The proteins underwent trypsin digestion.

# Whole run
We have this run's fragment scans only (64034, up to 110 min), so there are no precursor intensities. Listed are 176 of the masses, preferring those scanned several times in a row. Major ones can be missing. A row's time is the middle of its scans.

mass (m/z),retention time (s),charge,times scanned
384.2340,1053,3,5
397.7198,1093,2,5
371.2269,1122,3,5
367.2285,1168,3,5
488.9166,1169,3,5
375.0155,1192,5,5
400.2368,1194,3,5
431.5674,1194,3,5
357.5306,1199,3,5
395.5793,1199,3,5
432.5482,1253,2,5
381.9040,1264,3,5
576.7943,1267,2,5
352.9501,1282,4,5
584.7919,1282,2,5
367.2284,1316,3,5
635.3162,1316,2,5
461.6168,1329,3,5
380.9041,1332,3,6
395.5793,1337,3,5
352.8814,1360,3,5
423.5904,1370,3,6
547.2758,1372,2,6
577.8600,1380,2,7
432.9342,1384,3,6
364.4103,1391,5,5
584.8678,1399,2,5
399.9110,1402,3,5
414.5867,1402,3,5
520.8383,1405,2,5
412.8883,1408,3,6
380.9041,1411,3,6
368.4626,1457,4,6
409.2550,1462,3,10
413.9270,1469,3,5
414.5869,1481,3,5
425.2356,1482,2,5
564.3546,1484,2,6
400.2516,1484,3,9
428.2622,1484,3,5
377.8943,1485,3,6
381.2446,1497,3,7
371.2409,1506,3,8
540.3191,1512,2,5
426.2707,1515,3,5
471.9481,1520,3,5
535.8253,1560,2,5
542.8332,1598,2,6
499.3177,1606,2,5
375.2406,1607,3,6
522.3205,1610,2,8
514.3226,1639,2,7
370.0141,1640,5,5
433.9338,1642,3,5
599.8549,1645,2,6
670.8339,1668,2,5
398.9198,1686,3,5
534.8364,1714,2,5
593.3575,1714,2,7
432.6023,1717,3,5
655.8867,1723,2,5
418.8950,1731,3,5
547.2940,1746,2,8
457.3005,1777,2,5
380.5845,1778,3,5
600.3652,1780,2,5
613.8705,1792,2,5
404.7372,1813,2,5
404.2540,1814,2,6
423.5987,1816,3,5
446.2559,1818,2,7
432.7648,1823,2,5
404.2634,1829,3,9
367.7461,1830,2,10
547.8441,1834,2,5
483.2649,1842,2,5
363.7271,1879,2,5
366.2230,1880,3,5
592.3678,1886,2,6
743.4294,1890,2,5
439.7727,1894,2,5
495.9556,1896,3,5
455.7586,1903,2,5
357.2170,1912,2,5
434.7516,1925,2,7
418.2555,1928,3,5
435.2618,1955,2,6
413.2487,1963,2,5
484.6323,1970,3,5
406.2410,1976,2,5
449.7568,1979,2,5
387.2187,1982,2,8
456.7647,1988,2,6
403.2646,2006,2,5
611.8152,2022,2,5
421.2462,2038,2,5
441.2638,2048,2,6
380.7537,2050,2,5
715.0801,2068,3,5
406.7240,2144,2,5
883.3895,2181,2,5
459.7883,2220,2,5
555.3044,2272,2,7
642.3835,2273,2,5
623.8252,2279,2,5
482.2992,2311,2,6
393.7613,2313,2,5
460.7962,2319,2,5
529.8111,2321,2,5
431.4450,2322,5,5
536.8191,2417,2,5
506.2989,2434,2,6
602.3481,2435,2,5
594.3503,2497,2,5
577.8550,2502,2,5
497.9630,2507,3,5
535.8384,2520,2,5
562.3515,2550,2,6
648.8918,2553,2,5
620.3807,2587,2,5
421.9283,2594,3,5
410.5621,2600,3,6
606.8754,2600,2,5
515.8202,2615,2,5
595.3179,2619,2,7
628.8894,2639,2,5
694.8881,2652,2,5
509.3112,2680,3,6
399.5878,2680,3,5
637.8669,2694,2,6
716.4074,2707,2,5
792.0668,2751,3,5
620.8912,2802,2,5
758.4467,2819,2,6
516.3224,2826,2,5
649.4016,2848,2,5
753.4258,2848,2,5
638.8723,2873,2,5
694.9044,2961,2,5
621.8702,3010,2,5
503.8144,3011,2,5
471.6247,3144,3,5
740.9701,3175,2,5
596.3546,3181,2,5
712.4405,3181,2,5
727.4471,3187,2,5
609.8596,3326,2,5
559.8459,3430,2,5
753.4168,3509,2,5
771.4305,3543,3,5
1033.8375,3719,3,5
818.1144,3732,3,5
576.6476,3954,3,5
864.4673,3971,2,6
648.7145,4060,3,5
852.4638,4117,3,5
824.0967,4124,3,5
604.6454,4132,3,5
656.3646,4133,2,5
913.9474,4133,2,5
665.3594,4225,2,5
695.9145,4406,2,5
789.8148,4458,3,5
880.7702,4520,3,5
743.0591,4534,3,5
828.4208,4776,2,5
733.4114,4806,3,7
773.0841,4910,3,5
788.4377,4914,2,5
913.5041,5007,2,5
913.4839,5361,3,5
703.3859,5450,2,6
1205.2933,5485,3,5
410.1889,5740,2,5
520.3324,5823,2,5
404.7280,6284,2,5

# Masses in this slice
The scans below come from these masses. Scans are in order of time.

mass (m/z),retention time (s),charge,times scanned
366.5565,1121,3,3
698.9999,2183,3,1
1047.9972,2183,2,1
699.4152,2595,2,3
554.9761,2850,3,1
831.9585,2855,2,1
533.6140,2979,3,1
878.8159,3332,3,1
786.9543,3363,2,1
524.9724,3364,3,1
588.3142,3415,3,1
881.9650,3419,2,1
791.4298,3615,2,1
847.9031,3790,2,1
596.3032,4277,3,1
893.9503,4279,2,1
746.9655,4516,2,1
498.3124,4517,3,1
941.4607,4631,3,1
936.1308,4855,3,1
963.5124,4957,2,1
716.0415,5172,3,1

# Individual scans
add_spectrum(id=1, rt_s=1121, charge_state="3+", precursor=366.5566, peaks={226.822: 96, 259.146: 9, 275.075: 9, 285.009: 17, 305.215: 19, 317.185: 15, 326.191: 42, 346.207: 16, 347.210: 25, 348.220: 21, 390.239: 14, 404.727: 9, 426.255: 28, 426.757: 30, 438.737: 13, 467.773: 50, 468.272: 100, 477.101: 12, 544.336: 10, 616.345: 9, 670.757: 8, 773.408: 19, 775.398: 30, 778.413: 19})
Peak labels: no assignments
Best match: none found

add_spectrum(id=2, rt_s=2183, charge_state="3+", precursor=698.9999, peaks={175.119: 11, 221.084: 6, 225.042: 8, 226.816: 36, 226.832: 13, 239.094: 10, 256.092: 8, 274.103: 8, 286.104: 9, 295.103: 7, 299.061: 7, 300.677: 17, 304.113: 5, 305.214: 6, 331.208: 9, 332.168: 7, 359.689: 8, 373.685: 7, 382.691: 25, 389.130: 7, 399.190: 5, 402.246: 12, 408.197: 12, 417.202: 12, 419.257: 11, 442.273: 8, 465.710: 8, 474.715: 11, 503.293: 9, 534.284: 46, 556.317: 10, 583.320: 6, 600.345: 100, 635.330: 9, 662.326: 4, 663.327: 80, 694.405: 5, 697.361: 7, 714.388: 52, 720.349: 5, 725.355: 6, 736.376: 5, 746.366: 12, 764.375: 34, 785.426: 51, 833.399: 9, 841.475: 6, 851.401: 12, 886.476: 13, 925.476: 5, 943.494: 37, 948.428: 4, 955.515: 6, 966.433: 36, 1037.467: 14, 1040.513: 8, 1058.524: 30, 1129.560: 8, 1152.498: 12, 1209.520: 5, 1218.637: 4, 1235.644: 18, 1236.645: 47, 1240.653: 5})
Peak labels:
| m/z | ion |
|---|---|
| 175.119 | y1 +R |
| 331.208 | y3 +GV |
| 402.246 | y4 +A |
| 503.293 | y5 +T |
| 600.345 | y6 +P |
| 300.677 | y6++ |
| 714.388 | y7 +N |
| 785.426 | y8 +A |
| 886.476 | y9 +T |
| 943.494 | y10 +G |
| 1058.524 | y11 +D |
| 1129.560 | y12 +A |
| 419.257 | b1 +[TMTpro]-N |
| 534.284 | b2 +D |
| 663.327 | b3 +E |
| 764.375 | b4 +T |
| 851.401 | b5 +S |
| 966.433 | b6 +D |
| 1037.467 | b7 +A |
| 1152.498 | b8 +D |
| 1209.520 | b9 +G |
| 583.320 | y6-NH3 |
| 697.361 | y7-NH3 |
| 925.476 | y10-H2O |
| 1040.513 | y11-H2O |
| 746.366 | b4-H2O |
| 833.399 | b5-H2O |
| 948.428 | b6-H2O |
| 635.330 | a3 |
| 736.376 | a4 |
| 256.092 | int SDA-H2O |
| 274.103 | int SDA |
| 286.104 | int TSD-H2O |
| 304.113 | int TSD |
| 389.130 | int SDAD |
| 305.214 | whole tag |
Best match: [TMTpro]-NDETSDADGTANPTAGVR [near certain, 99%]

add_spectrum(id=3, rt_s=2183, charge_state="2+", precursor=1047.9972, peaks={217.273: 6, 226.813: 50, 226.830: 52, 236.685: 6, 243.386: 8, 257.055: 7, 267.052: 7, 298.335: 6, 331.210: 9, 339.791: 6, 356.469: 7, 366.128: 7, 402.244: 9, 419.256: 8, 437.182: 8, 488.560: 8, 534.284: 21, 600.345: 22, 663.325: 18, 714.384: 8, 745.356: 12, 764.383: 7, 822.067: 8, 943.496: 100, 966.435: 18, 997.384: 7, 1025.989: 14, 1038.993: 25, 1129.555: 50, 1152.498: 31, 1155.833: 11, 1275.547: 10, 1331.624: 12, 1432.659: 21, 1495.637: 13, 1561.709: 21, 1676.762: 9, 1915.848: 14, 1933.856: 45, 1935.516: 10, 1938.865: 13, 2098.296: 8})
Same neutral mass as scan 2, at another charge and at about the same time. Shared peaks include that scan's b6, b8, y3, y4, y6, y7, y10 and y12.
Peak labels:
| m/z | ion |
|---|---|
| 331.210 | y3 +GVR |
| 402.244 | y4 +A |
| 600.345 | y6 +PT |
| 714.384 | y7 +N |
| 943.496 | y10 +GTA |
| 1129.555 | y12 +AD |
| 1331.624 | y14 +SD |
| 1432.659 | y15 +T |
| 1561.709 | y16 +E |
| 1676.762 | y17 +D |
| 419.256 | b1 +[TMTpro]-N |
| 534.284 | b2 +D |
| 663.325 | b3 +E |
| 764.383 | b4 +T |
| 966.435 | b6 +SD |
| 1152.498 | b8 +AD |
| 1495.637 | b12 |
| 1038.993 | precursor-H2O++ |
Best match: [TMTpro]-NDETSDADGTANPTAGVR [near certain, 99%]

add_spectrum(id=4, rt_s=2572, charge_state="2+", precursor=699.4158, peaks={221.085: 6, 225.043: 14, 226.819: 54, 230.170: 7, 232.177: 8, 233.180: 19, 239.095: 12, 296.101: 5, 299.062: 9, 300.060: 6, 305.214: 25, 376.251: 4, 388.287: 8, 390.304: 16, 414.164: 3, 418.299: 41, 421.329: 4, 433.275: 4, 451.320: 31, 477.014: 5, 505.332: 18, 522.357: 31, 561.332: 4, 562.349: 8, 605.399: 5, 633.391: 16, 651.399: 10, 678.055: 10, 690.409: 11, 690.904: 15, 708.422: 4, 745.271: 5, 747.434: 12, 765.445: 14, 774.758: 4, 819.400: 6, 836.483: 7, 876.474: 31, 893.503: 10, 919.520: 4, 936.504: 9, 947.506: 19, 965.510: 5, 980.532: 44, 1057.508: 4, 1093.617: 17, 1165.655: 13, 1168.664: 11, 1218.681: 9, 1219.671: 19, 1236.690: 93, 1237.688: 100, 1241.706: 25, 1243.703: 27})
Peak labels:
| m/z | ion |
|---|---|
| 451.320 | y1 +K[TMTpro] |
| 522.357 | y2 +A |
| 651.399 | y3 +E |
| 765.445 | y4 +N |
| 836.483 | y5 +A |
| 893.503 | y6 +G |
| 980.532 | y7 +S |
| 418.299 | b1 +[TMTpro]-I |
| 505.332 | b2 +S |
| 562.349 | b3 +G |
| 633.391 | b4 +A |
| 747.434 | b5 +N |
| 876.474 | b6 +E |
| 947.506 | b7 +A |
| 390.304 | a1 |
| 605.399 | a4 |
| 919.520 | a7 |
| 690.409 | precursor-H2O++ |
| 690.904 | precursor-NH3++ |
| 305.214 | whole tag |
Best match: [TMTpro]-ISGANEAK[TMTpro] [near certain, 99%]

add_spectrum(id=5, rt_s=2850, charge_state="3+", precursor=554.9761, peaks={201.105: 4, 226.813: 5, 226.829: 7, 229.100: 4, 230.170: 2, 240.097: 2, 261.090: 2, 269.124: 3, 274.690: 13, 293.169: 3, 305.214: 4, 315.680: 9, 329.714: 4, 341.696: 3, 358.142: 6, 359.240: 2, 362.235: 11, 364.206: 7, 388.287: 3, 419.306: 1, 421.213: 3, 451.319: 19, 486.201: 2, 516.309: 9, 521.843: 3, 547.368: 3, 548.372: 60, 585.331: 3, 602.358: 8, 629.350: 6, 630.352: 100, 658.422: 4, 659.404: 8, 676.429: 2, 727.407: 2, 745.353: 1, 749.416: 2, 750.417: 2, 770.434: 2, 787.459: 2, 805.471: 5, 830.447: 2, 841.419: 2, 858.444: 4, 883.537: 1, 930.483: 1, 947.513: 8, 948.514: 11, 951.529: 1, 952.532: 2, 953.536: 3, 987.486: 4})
Peak labels:
| m/z | ion |
|---|---|
| 451.319 | y1 +K[TMTpro] |
| 548.372 | y2 +P |
| 274.690 | y2++ |
| 676.429 | y3 +Q |
| 805.471 | y4 +E |
| 362.235 | b1 +[TMTpro]-G |
| 516.309 | b3 +PG |
| 630.352 | b4 +N |
| 727.407 | b5 +P |
| 858.444 | b6 +M |
| 987.486 | b7 +E |
| 658.422 | y3-H2O |
| 659.404 | y3-NH3 |
| 787.459 | y4-H2O |
| 841.419 | b6-NH3 |
| 602.358 | a4 |
| 830.447 | a6 |
| 201.105 | int PM-CO |
| 229.100 | int PM |
| 261.090 | int ME |
| 269.124 | int PGN |
| 358.142 | int PME |
| 486.201 | int PMEQ |
| 305.214 | whole tag |
Best match: [TMTpro]-GPGNPMEQPK[TMTpro] [near certain, 99%]

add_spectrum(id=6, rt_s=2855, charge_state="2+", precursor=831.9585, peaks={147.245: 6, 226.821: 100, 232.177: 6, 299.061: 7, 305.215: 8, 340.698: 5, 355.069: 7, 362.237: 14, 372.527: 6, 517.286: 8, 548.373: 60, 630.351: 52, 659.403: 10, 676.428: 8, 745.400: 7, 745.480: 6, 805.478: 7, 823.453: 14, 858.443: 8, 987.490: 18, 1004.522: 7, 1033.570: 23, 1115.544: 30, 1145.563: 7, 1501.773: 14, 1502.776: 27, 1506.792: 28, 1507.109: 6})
Same neutral mass as scan 5, in a different charge state and at about the same time. Shared peaks include scan 5's b1, b4, b6, b7, y2, y3 and y4.
Peak labels:
| m/z | ion |
|---|---|
| 548.373 | y2 +PK[TMTpro] |
| 676.428 | y3 +Q |
| 805.478 | y4 +E |
| 1033.570 | y6 +PM |
| 517.286 | y6++ |
| 362.237 | b1 +[TMTpro]-G |
| 630.351 | b4 +PGN |
| 858.443 | b6 +PM |
| 987.490 | b7 +E |
| 1115.544 | b8 +Q |
| 659.403 | y3-NH3 |
| 823.453 | precursor-NH3++ |
| 305.215 | whole tag |
Best match: [TMTpro]-GPGNPMEQPK[TMTpro] [near certain, 99%]

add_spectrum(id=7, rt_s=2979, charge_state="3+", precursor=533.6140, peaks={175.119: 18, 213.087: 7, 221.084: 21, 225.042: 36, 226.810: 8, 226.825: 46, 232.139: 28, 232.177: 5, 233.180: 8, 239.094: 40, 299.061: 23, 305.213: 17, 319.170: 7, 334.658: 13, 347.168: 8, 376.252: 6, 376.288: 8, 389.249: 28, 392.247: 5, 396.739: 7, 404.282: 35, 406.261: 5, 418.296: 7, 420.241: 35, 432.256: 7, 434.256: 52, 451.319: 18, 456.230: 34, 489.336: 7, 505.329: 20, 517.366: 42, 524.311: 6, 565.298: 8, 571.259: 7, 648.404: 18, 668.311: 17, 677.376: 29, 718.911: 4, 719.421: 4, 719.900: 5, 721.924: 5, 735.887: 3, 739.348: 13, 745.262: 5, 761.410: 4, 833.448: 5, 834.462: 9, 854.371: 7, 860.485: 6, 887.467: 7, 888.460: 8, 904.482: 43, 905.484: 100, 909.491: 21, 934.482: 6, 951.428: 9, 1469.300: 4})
Peak labels:
| m/z | ion |
|---|---|
| 175.119 | y1 +R |
| 319.170 | y3 +GS |
| 456.230 | y4 +H |
| 571.259 | y5 +D |
| 668.311 | y6 +P |
| 334.658 | y6++ |
| 739.348 | y7 +A |
| 854.371 | y8 +D |
| 951.428 | y9 +P |
| 404.282 | b1 +[TMTpro]-V |
| 517.366 | b2 +I |
| 648.404 | b3 +M |
| 860.485 | b5 +PD |
| 376.288 | a1 |
| 305.213 | whole tag |
Best match: [TMTpro]-VIMPDAPDHGSR [near certain, 99%]

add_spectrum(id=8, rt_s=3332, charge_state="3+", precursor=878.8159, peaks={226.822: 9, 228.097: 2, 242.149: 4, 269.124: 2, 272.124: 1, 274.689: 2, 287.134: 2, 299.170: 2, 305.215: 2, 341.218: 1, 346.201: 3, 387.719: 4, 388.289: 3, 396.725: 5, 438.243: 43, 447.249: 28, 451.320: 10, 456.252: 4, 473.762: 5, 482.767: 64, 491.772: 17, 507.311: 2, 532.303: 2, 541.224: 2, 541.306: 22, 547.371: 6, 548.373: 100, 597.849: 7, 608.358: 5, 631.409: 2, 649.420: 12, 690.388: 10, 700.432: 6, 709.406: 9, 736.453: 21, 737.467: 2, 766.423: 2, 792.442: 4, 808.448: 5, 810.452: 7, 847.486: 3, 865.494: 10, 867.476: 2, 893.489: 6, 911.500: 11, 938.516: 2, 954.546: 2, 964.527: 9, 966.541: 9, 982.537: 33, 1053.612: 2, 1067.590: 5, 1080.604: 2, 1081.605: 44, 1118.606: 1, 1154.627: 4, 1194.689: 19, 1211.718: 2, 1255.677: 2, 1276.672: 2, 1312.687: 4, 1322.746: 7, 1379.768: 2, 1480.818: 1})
Peak labels:
| m/z | ion |
|---|---|
| 451.320 | y1 +K[TMTpro] |
| 548.373 | y2 +P |
| 274.689 | y2++ |
| 649.420 | y3 +T |
| 736.453 | y4 +S |
| 865.494 | y5 +E |
| 966.541 | y6 +T |
| 1067.590 | y7 +T |
| 1154.627 | y8 +S |
| 1255.677 | y9 +T |
| 1312.687 | y10 +G |
| 507.311 | b2 +[TMTpro]-TT |
| 608.358 | b3 +T |
| 709.406 | b4 +T |
| 810.452 | b5 +T |
| 911.500 | b6 +T |
| 982.537 | b7 +A |
| 1081.605 | b8 +V |
| 1194.689 | b9 +L |
| 1322.746 | b10 +Q |
| 1379.768 | b11 +G |
| 1480.818 | b12 +T |
| 631.409 | y3-H2O |
| 847.486 | y5-H2O |
| 792.442 | b5-H2O |
| 893.489 | b6-H2O |
| 964.527 | b7-H2O |
| 954.546 | a7 |
| 1053.612 | a8 |
| 242.149 | int LQ |
| 269.124 | int QGT-H2O |
| 287.134 | int QGT |
| 299.170 | int LQG |
| 341.218 | int VLQ |
| 305.215 | whole tag |
Best match: [TMTpro]-TTTTTTAVLQGTSTTESTPK[TMTpro] [near certain, 99%]

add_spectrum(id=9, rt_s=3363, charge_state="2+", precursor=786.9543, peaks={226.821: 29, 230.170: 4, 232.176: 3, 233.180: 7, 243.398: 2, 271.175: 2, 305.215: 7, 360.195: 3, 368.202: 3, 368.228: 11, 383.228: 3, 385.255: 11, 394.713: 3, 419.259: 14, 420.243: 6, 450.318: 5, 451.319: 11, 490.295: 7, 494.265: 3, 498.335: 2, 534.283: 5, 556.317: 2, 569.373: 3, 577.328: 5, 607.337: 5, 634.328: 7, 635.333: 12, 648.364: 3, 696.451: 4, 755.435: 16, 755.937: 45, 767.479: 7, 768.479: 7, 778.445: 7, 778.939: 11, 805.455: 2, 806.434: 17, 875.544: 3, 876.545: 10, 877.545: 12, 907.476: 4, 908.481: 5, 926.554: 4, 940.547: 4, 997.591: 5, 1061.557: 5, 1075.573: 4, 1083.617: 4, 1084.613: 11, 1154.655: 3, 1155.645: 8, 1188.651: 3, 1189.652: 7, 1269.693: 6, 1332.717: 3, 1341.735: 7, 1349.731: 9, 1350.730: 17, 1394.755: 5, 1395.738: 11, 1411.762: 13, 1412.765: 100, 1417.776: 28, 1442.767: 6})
Peak labels:
| m/z | ion |
|---|---|
| 385.255 | y3 +PLR |
| 498.335 | y4 +L |
| 569.373 | y5 +A |
| 767.479 | y7 +PT |
| 1083.617 | y11 |
| 1154.655 | y12 +A |
| 419.259 | b1 +[TMTpro]-N |
| 490.295 | b2 +A |
| 577.328 | b3 +S |
| 648.364 | b4 +A |
| 806.434 | b6 +SA |
| 1075.573 | b9 +PTA |
| 1188.651 | b10 +L |
| 271.175 | y2-NH3 |
| 368.228 | y3-NH3 |
| 778.445 | precursor-NH3++ |
| 305.215 | whole tag |
Best match: [TMTpro]-NASASAPTALPLR [near certain, 99%]

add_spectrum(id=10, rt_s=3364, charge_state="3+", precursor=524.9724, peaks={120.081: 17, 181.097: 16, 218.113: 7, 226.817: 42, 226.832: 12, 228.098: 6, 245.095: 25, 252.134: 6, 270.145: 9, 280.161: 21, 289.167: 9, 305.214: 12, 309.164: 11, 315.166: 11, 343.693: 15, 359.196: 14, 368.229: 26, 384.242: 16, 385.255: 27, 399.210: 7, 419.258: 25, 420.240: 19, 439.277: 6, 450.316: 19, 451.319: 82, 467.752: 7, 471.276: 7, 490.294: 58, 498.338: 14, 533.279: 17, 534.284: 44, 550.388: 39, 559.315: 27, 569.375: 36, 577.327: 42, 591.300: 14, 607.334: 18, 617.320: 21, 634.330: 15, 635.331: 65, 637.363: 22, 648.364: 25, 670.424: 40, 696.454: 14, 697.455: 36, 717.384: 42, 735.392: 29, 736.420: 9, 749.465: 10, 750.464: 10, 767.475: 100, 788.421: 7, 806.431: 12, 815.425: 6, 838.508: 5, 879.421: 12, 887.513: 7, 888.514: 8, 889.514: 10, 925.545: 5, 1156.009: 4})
Same neutral mass as scan 9, in a different charge state and at about the same time. The peaks in common include that scan's b2, b3, b4, b6, y3, y4, y5 and y7.
Peak labels:
| m/z | ion |
|---|---|
| 385.255 | y3 +PLR |
| 498.338 | y4 +L |
| 569.375 | y5 +A |
| 670.424 | y6 +T |
| 767.475 | y7 +P |
| 384.242 | y7++ |
| 838.508 | y8 +A |
| 925.545 | y9 +S |
| 419.258 | b1 +[TMTpro]-N |
| 490.294 | b2 +A |
| 577.327 | b3 +S |
| 648.364 | b4 +A |
| 735.392 | b5 +S |
| 806.431 | b6 +A |
| 368.229 | y3-NH3 |
| 749.465 | y7-H2O |
| 559.315 | b3-H2O |
| 717.384 | b5-H2O |
| 788.421 | b6-H2O |
| 252.134 | int APT-H2O |
| 270.145 | int APT |
| 305.214 | whole tag |
Best match: [TMTpro]-NASASAPTALPLR [near certain, 99%]

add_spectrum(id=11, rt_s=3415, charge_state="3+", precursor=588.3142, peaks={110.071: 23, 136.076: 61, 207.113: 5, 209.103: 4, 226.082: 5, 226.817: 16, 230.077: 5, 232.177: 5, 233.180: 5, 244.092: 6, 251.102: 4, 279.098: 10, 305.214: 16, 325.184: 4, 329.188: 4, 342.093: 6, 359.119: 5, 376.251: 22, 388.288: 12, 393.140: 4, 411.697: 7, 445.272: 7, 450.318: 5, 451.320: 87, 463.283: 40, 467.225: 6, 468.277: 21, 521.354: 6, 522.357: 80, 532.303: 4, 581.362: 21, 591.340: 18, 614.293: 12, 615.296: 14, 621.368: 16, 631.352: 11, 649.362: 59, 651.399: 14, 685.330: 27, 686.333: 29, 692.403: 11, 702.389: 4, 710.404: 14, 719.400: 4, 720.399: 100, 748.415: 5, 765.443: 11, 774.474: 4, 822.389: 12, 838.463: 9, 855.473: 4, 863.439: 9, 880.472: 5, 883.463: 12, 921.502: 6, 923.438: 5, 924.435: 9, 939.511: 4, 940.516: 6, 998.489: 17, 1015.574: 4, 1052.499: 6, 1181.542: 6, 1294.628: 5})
Peak labels:
| m/z | ion |
|---|---|
| 451.320 | y1 +K[TMTpro] |
| 522.357 | y2 +A |
| 651.399 | y3 +E |
| 765.443 | y4 +N |
| 880.472 | y5 +D |
| 376.251 | b1 +[TMTpro]-A |
| 463.283 | b2 +S |
| 649.362 | b3 +W |
| 720.399 | b4 +A |
| 883.463 | b5 +Y |
| 998.489 | b6 +D |
| 748.415 | y4-NH3 |
| 863.439 | y5-NH3 |
| 445.272 | b2-H2O |
| 631.352 | b3-H2O |
| 702.389 | b4-H2O |
| 621.368 | a3 |
| 692.403 | a4 |
| 855.473 | a5 |
| 226.082 | int NE-H2O |
| 230.077 | int DN |
| 244.092 | int NE |
| 251.102 | int YD-CO |
| 279.098 | int YD |
| 359.119 | int DNE |
| 393.140 | int YDN |
| 136.076 | Y immonium |
| 305.214 | whole tag |
Best match: [TMTpro]-ASWAYDNEAK[TMTpro] [near certain, 99%]
Looks chimeric with: [TMTpro]-YLEQTHAFYER, 3+, precursor 587.64. Ions: y3 467.225, b2 581.362, y4 614.293, y5 685.330, b3 710.404, y6 822.389, b4 838.463, y7 923.438, b5 939.511

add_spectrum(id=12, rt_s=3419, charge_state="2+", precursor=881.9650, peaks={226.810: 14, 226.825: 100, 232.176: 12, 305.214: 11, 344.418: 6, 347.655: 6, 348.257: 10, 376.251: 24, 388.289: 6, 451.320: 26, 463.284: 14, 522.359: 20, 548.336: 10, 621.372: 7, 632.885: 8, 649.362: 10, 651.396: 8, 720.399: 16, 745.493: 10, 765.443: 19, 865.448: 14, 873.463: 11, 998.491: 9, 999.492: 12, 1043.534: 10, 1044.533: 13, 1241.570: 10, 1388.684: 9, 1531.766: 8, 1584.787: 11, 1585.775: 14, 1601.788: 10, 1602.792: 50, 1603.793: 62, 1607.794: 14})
The same neutral mass as scan 11, at another charge and at about the same time. The peaks in common include scan 11's b2, b3, b4, b6, y1, y2, y3 and y4.
Peak labels:
| m/z | ion |
|---|---|
| 451.320 | y1 +K[TMTpro] |
| 522.359 | y2 +A |
| 651.396 | y3 +E |
| 765.443 | y4 +N |
| 1043.534 | y6 +YD |
| 376.251 | b1 +[TMTpro]-A |
| 463.284 | b2 +S |
| 649.362 | b3 +W |
| 720.399 | b4 +A |
| 998.491 | b6 +YD |
| 1241.570 | b8 +NE |
| 865.448 | b5-H2O |
| 348.257 | a1 |
| 621.372 | a3 |
| 305.214 | whole tag |
Best match: [TMTpro]-ASWAYDNEAK[TMTpro] [near certain, 99%]

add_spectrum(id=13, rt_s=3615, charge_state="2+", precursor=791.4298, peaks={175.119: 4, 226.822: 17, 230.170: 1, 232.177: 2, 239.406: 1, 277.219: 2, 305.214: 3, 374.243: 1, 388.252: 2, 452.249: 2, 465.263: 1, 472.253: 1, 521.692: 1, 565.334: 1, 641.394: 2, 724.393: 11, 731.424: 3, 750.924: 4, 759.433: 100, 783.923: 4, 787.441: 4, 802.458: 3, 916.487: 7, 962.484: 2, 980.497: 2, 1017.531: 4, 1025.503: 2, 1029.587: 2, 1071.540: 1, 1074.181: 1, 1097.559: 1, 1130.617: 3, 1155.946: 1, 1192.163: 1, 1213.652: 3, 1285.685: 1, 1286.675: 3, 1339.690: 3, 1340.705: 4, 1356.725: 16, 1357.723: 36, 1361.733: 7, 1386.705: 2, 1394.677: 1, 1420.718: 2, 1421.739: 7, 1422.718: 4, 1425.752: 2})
Peak labels:
| m/z | ion |
|---|---|
| 175.119 | y1 +R |
| 787.441 | y7 |
| 916.487 | y8 +E |
| 1017.531 | y9 +T |
| 1130.617 | y10 +L |
| 452.249 | b1 +[TMTpro]-M[Oxidation] |
| 565.334 | b2 +L |
| 980.497 | b6 |
| 472.253 | y4-NH3 |
| 731.424 | b4-CH4SO |
| 802.458 | b5-CH4SO |
| 1029.587 | b7-CH4SO |
| 759.433 | precursor-CH4SO++ |
| 305.214 | whole tag |
Best match: [TMTpro]-M[Oxidation]LTEANLNSLR [very likely, 90%]

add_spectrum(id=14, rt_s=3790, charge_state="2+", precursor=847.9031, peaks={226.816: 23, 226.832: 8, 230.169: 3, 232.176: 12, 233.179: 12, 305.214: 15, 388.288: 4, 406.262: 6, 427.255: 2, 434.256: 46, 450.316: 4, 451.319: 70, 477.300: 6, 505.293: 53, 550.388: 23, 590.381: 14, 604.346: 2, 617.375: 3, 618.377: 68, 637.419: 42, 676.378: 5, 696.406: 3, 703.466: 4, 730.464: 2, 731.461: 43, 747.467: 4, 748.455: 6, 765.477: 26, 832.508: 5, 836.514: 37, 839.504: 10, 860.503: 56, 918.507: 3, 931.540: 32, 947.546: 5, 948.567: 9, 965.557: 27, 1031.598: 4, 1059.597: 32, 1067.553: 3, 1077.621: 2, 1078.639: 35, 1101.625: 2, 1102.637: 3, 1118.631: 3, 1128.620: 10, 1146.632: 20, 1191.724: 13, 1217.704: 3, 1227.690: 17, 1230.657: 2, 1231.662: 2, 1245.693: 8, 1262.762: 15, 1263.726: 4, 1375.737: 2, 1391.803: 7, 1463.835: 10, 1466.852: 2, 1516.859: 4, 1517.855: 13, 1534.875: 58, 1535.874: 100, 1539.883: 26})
Peak labels: no assignments
Best match: not identified
A peptide near this m/z would explain some peaks: [TMTpro]-EAILEAQSVK[TMTpro], 2+, precursor 848.51. Ions: y1 451.319, b2 505.293, y2 550.388, b3 618.377, y3 637.419, b4 731.461, y4 765.477, y5 836.514, b5 860.503, b6 931.540, y6 965.557, b7 1059.597, y7 1078.639, b8 1146.632, y8 1191.724, b9 1245.693, y9 1262.762

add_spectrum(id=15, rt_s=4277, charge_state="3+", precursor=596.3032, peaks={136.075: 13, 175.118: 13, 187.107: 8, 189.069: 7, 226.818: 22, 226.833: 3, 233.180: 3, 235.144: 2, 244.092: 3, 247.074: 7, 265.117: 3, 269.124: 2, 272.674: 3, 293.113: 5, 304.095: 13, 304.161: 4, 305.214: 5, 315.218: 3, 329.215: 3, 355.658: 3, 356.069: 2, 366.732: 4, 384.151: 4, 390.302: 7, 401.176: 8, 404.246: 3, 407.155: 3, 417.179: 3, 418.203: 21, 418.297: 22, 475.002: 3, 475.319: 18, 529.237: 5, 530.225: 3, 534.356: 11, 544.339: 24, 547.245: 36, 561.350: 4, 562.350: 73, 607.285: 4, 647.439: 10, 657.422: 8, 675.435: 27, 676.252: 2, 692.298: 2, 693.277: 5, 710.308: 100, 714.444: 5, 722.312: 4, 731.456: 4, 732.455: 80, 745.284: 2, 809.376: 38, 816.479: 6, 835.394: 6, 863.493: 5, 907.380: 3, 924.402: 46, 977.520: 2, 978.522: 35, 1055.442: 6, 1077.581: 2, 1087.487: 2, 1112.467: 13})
Peak labels:
| m/z | ion |
|---|---|
| 175.118 | y1 +R |
| 304.161 | y2 +E |
| 418.203 | y3 +N |
| 547.245 | y4 +E |
| 710.308 | y5 +Y |
| 355.658 | y5++ |
| 809.376 | y6 +V |
| 924.402 | y7 +D |
| 1055.442 | y8 +M |
| 1112.467 | y9 +G |
| 418.297 | b1 +[TMTpro]-I |
| 475.319 | b2 +G |
| 562.350 | b3 +S |
| 675.435 | b4 +L |
| 732.455 | b5 +G |
| 863.493 | b6 +M |
| 978.522 | b7 +D |
| 1077.581 | b8 +V |
| 401.176 | y3-NH3 |
| 529.237 | y4-H2O |
| 692.298 | y5-H2O |
| 693.277 | y5-NH3 |
| 907.380 | y7-NH3 |
| 544.339 | b3-H2O |
| 657.422 | b4-H2O |
| 714.444 | b5-H2O |
| 390.302 | a1 |
| 534.356 | a3 |
| 647.439 | a4 |
| 189.069 | int GM |
| 244.092 | int EN |
| 247.074 | int MD |
| 265.117 | int YE-CO |
| 293.113 | int YE |
| 304.095 | int GMD |
| 407.155 | int YEN |
| 417.179 | int LGMD |
| 136.075 | Y immonium |
| 305.214 | whole tag |
Best match: [TMTpro]-IGSLGMDVYENER [near certain, 99%]

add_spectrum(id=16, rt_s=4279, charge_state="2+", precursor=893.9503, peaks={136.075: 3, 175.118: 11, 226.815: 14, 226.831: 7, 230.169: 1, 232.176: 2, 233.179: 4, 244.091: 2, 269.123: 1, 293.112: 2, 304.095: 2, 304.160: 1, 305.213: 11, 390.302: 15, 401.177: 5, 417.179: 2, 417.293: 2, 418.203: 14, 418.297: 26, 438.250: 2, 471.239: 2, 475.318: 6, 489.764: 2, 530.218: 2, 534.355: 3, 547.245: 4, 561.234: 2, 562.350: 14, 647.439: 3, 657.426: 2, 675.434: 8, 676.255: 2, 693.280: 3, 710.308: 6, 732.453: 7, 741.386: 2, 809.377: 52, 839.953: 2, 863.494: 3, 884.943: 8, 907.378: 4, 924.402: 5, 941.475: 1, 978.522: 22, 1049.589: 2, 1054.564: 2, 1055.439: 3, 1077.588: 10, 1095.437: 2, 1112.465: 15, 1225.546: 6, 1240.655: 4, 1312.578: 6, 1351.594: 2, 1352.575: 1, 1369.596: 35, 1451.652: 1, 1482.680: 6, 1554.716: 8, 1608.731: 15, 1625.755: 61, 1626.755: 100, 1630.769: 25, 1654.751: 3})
The same neutral mass as scan 15, in a different charge state and at about the same time. Recurring here: scan 15's y2, y3, y4, y5, y6, y7, y8 and y9.
Peak labels:
| m/z | ion |
|---|---|
| 175.118 | y1 +R |
| 304.160 | y2 +E |
| 418.203 | y3 +N |
| 547.245 | y4 +E |
| 710.308 | y5 +Y |
| 809.377 | y6 +V |
| 924.402 | y7 +D |
| 1055.439 | y8 +M |
| 1112.465 | y9 +G |
| 1225.546 | y10 +L |
| 1312.578 | y11 +S |
| 1369.596 | y12 +G |
| 418.297 | b1 +[TMTpro]-I |
| 475.318 | b2 +G |
| 562.350 | b3 +S |
| 675.434 | b4 +L |
| 732.453 | b5 +G |
| 863.494 | b6 +M |
| 978.522 | b7 +D |
| 1077.588 | b8 +V |
| 1240.655 | b9 +Y |
| 401.177 | y3-NH3 |
| 530.218 | y4-NH3 |
| 693.280 | y5-NH3 |
| 907.378 | y7-NH3 |
| 1095.437 | y9-NH3 |
| 1351.594 | y12-H2O |
| 1352.575 | y12-NH3 |
| 657.426 | b4-H2O |
| 390.302 | a1 |
| 534.355 | a3 |
| 647.439 | a4 |
| 1049.589 | a8 |
| 884.943 | precursor-H2O++ |
| 244.091 | int EN |
| 293.112 | int YE |
| 304.095 | int GMD |
| 417.179 | int LGMD |
| 136.075 | Y immonium |
| 305.213 | whole tag |
Best match: [TMTpro]-IGSLGMDVYENER [near certain, 99%]

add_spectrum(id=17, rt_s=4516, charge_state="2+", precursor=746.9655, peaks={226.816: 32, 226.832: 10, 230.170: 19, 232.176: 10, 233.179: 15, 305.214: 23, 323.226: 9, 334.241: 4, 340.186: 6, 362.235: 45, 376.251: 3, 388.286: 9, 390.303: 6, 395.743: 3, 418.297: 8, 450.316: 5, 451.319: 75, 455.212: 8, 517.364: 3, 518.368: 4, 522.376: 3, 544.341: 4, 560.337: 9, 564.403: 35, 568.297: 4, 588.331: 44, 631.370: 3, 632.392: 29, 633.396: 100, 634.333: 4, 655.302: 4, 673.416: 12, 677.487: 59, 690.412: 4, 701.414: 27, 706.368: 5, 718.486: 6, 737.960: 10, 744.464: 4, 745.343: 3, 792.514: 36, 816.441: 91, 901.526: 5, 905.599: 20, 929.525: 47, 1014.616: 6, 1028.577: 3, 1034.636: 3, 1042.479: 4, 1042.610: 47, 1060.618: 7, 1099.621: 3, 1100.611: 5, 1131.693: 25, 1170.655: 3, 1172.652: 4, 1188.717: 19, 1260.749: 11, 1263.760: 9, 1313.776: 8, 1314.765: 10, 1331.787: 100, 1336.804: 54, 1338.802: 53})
Peak labels:
| m/z | ion |
|---|---|
| 451.319 | y1 +K[TMTpro] |
| 564.403 | y2 +L |
| 677.487 | y3 +L |
| 792.514 | y4 +D |
| 905.599 | y5 +I |
| 1034.636 | y6 +E |
| 1131.693 | y7 +P |
| 362.235 | b1 +[TMTpro]-G |
| 588.331 | b3 +PE |
| 701.414 | b4 +I |
| 816.441 | b5 +D |
| 929.525 | b6 +L |
| 1042.610 | b7 +L |
| 334.241 | a1 |
| 560.337 | a3 |
| 673.416 | a4 |
| 901.526 | a6 |
| 1014.616 | a7 |
| 737.960 | precursor-H2O++ |
| 340.186 | int PEI |
| 455.212 | int PEID |
| 568.297 | int PEIDL |
| 305.214 | whole tag |
Best match: [TMTpro]-GPEIDLLK[TMTpro] [near certain, 99%]

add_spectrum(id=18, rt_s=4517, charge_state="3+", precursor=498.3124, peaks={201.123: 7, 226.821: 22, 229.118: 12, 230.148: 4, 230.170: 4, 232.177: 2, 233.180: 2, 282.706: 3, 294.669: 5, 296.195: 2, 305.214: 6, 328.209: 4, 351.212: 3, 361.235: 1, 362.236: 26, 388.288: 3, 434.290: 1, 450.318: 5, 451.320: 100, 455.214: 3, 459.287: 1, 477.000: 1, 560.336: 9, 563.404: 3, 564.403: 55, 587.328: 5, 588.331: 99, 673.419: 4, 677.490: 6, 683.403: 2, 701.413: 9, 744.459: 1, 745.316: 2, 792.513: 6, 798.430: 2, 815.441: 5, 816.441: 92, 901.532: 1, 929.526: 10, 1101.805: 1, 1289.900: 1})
The same neutral mass as scan 17, at another charge and at about the same time. Shared peaks include scan 17's b3, b4, b5, b6, y1, y2, y3 and y4.
Peak labels:
| m/z | ion |
|---|---|
| 451.320 | y1 +K[TMTpro] |
| 564.403 | y2 +L |
| 282.706 | y2++ |
| 677.490 | y3 +L |
| 792.513 | y4 +D |
| 362.236 | b1 +[TMTpro]-G |
| 459.287 | b2 +P |
| 588.331 | b3 +E |
| 701.413 | b4 +I |
| 816.441 | b5 +D |
| 929.526 | b6 +L |
| 434.290 | y1-NH3 |
| 683.403 | b4-H2O |
| 798.430 | b5-H2O |
| 560.336 | a3 |
| 673.419 | a4 |
| 901.532 | a6 |
| 201.123 | int ID-CO |
| 229.118 | int ID |
| 455.214 | int PEID |
| 305.214 | whole tag |
Best match: [TMTpro]-GPEIDLLK[TMTpro] [near certain, 99%]

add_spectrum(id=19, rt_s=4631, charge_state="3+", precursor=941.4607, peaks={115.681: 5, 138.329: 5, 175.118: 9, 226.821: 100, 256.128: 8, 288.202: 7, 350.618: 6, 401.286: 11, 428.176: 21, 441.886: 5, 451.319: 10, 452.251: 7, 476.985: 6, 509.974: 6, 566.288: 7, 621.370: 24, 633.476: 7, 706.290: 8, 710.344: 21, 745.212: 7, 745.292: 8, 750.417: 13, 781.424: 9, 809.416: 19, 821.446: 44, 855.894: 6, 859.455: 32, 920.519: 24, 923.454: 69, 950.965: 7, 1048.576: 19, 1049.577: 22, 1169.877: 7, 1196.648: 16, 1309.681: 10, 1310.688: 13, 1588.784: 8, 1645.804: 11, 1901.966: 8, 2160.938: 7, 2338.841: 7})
Peak labels:
| m/z | ion |
|---|---|
| 175.118 | y1 +R |
| 288.202 | y2 +I |
| 401.286 | y3 +I |
| 621.370 | y5 +GY |
| 750.417 | y6 +E |
| 821.446 | y7 +A |
| 920.519 | y8 +V |
| 1048.576 | y9 +Q |
| 1309.681 | y11 +NF |
| 452.251 | b1 +[TMTpro]-M[Oxidation] |
| 566.288 | b3 +GG |
| 710.344 | b5 +GS |
| 809.416 | b6 +V |
| 923.454 | b7 +N |
| 859.455 | b7-CH4SO |
| 256.128 | int PGT |
| 428.176 | int PGTGD |
| 1049.577 | y9 iso1 |
| 1310.688 | y11 iso1 |
Best match: [TMTpro]-M[Oxidation]GGGSVNPGTGDYNFQVAEGYIIR [near certain, 98%]

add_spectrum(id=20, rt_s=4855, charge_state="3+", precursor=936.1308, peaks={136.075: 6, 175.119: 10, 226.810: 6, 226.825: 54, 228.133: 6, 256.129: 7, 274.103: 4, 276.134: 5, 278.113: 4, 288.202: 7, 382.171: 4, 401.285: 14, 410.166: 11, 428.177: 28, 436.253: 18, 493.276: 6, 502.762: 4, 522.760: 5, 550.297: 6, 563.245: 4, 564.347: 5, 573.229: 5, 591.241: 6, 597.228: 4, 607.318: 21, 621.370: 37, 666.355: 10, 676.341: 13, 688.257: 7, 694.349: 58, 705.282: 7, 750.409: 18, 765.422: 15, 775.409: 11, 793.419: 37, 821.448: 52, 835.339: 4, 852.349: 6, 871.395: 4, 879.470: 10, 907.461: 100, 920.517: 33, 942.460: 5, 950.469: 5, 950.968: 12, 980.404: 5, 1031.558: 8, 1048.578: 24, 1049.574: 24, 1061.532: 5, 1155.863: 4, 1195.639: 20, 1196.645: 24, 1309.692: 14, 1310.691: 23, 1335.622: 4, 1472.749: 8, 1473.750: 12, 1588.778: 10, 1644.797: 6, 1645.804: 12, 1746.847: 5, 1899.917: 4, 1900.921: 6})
Against scan 19, this peptide measures about 15.99 Da lighter. The peaks in common include that scan's y2, y3, y5, y6, y7, y8, y9 and y11. Shifted by that mass: that scan's b1 to 436.253, b3 to 550.297, b5 to 694.349, b6 to 793.419, b7 to 907.461.
Peak labels:
| m/z | ion |
|---|---|
| 175.119 | y1 +R |
| 288.202 | y2 +I |
| 401.285 | y3 +I |
| 564.347 | y4 +Y |
| 621.370 | y5 +G |
| 750.409 | y6 +E |
| 821.448 | y7 +A |
| 920.517 | y8 +V |
| 1048.578 | y9 +Q |
| 1195.639 | y10 +F |
| 1309.692 | y11 +N |
| 1472.749 | y12 +Y |
| 1644.797 | y14 +GD |
| 1899.917 | y17 +PGT |
| 950.469 | y17++ |
| 436.253 | b1 +[TMTpro]-M |
| 493.276 | b2 +G |
| 550.297 | b3 +G |
| 607.318 | b4 +G |
| 694.349 | b5 +S |
| 793.419 | b6 +V |
| 907.461 | b7 +N |
| 1061.532 | b9 +PG |
| 1031.558 | y9-NH3 |
| 676.341 | b5-H2O |
| 775.409 | b6-H2O |
| 666.355 | a5 |
| 765.422 | a6 |
| 879.470 | a7 |
| 228.133 | int QV |
| 256.129 | int PGT |
| 274.103 | int TGD |
| 276.134 | int FQ |
| 278.113 | int YN |
| 428.177 | int PGTGD |
| 591.241 | int PGTGDY |
| 136.075 | Y immonium |
| 1049.574 | y9 iso1 |
| 1196.645 | y10 iso1 |
| 1473.750 | y12 iso1 |
| 1645.804 | y14 iso1 |
| 1900.921 | y17 iso1 |
Best match: [TMTpro]-MGGGSVNPGTGDYNFQVAEGYIIR [near certain, 99%]

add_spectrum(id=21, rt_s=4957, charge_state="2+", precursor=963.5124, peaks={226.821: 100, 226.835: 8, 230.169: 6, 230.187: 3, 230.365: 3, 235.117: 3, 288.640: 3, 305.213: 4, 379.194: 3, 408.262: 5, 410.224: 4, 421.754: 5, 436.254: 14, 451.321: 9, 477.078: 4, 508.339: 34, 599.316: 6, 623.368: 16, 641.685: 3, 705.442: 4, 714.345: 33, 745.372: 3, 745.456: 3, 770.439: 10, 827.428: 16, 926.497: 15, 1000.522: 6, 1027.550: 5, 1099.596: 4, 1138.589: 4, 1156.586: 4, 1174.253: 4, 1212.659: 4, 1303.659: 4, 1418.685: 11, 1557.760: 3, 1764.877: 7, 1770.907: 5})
Peak labels:
| m/z | ion |
|---|---|
| 451.321 | y1 +K[TMTpro] |
| 508.339 | y2 +G |
| 623.368 | y3 +N[Deamidated] |
| 770.439 | y4 +F |
| 1000.522 | y6 +TE |
| 1099.596 | y7 +V |
| 1212.659 | y8 +I |
| 436.254 | b1 +[TMTpro]-M |
| 599.316 | b2 +Y |
| 714.345 | b3 +D |
| 827.428 | b4 +I |
| 926.497 | b5 +V |
| 1027.550 | b6 +T |
| 1156.586 | b7 +E |
| 1303.659 | b8 +F |
| 1418.685 | b9 +N[Deamidated] |
| 1138.589 | b7-H2O |
| 408.262 | a1 |
| 305.213 | whole tag |
Best match: [TMTpro]-MYDIVTEFN[Deamidated]GK[TMTpro] [near certain, 99%]

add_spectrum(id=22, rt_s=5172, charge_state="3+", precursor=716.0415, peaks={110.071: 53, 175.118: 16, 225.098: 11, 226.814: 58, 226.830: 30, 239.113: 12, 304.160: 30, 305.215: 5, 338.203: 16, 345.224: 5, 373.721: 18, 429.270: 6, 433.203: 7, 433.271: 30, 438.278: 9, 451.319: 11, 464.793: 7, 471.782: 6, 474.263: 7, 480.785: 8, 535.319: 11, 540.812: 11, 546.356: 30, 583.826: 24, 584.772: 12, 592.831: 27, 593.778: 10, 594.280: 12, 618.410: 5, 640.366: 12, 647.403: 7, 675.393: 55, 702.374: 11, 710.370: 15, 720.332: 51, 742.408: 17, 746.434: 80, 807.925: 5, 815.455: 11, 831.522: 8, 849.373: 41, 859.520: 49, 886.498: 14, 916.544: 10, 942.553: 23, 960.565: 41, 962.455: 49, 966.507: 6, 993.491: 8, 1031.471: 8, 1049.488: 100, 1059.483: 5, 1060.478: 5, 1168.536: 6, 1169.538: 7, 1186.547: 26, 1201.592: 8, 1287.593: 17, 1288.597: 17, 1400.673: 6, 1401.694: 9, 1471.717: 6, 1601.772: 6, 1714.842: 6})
Peak labels:
| m/z | ion |
|---|---|
| 175.118 | y1 +R |
| 304.160 | y2 +E |
| 433.203 | y3 +E |
| 720.332 | y6 +GMV |
| 849.373 | y7 +E |
| 962.455 | y8 +L |
| 1049.488 | y9 +S |
| 1186.547 | y10 +H |
| 593.778 | y10++ |
| 1287.593 | y11 +T |
| 1400.673 | y12 +L |
| 1471.717 | y13 +A |
| 433.271 | b1 +[TMTpro]-Q |
| 546.356 | b2 +L |
| 675.393 | b3 +E |
| 746.434 | b4 +A |
| 859.520 | b5 +L |
| 960.565 | b6 +T |
| 592.831 | b8++ +HS |
| 742.408 | b11++ +LEG |
| 807.925 | b12++ +M |
| 1031.471 | y9-H2O |
| 1168.536 | y10-H2O |
| 584.772 | y10-H2O++ |
| 942.553 | b6-H2O |
| 583.826 | b8-H2O++ |
| 640.366 | b9-H2O++ |
| 647.403 | a3 |
| 831.522 | a5 |
| 710.370 | precursor-NH3+++ |
| 225.098 | int HS |
| 239.113 | int TH |
| 110.071 | H immonium |
| 305.215 | whole tag |
| 594.280 | y10++ iso1 |
| 1169.538 | y10-H2O iso1 |
| 1288.597 | y11 iso1 |
Best match: [TMTpro]-QLEALTHSLEGMVEER [near certain, 99%]

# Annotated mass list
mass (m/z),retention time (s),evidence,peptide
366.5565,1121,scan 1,not assigned
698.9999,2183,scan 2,[TMTpro]-NDETSDADGTANPTAGVR
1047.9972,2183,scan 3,[TMTpro]-NDETSDADGTANPTAGVR
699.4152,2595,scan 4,[TMTpro]-ISGANEAK[TMTpro]
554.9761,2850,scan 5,[TMTpro]-GPGNPMEQPK[TMTpro]
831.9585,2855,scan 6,[TMTpro]-GPGNPMEQPK[TMTpro]
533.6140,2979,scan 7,[TMTpro]-VIMPDAPDHGSR
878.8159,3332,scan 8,[TMTpro]-TTTTTTAVLQGTSTTESTPK[TMTpro]
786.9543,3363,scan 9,[TMTpro]-NASASAPTALPLR
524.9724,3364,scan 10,[TMTpro]-NASASAPTALPLR
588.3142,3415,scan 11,[TMTpro]-ASWAYDNEAK[TMTpro]
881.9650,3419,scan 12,[TMTpro]-ASWAYDNEAK[TMTpro]
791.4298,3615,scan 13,[TMTpro]-M[Oxidation]LTEANLNSLR
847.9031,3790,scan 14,not assigned
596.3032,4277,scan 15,[TMTpro]-IGSLGMDVYENER
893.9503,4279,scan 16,[TMTpro]-IGSLGMDVYENER
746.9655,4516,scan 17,[TMTpro]-GPEIDLLK[TMTpro]
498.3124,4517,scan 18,[TMTpro]-GPEIDLLK[TMTpro]
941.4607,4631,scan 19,[TMTpro]-M[Oxidation]GGGSVNPGTGDYNFQVAEGYIIR
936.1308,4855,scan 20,[TMTpro]-MGGGSVNPGTGDYNFQVAEGYIIR
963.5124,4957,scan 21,[TMTpro]-MYDIVTEFN[Deamidated]GK[TMTpro]
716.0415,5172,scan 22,[TMTpro]-QLEALTHSLEGMVEER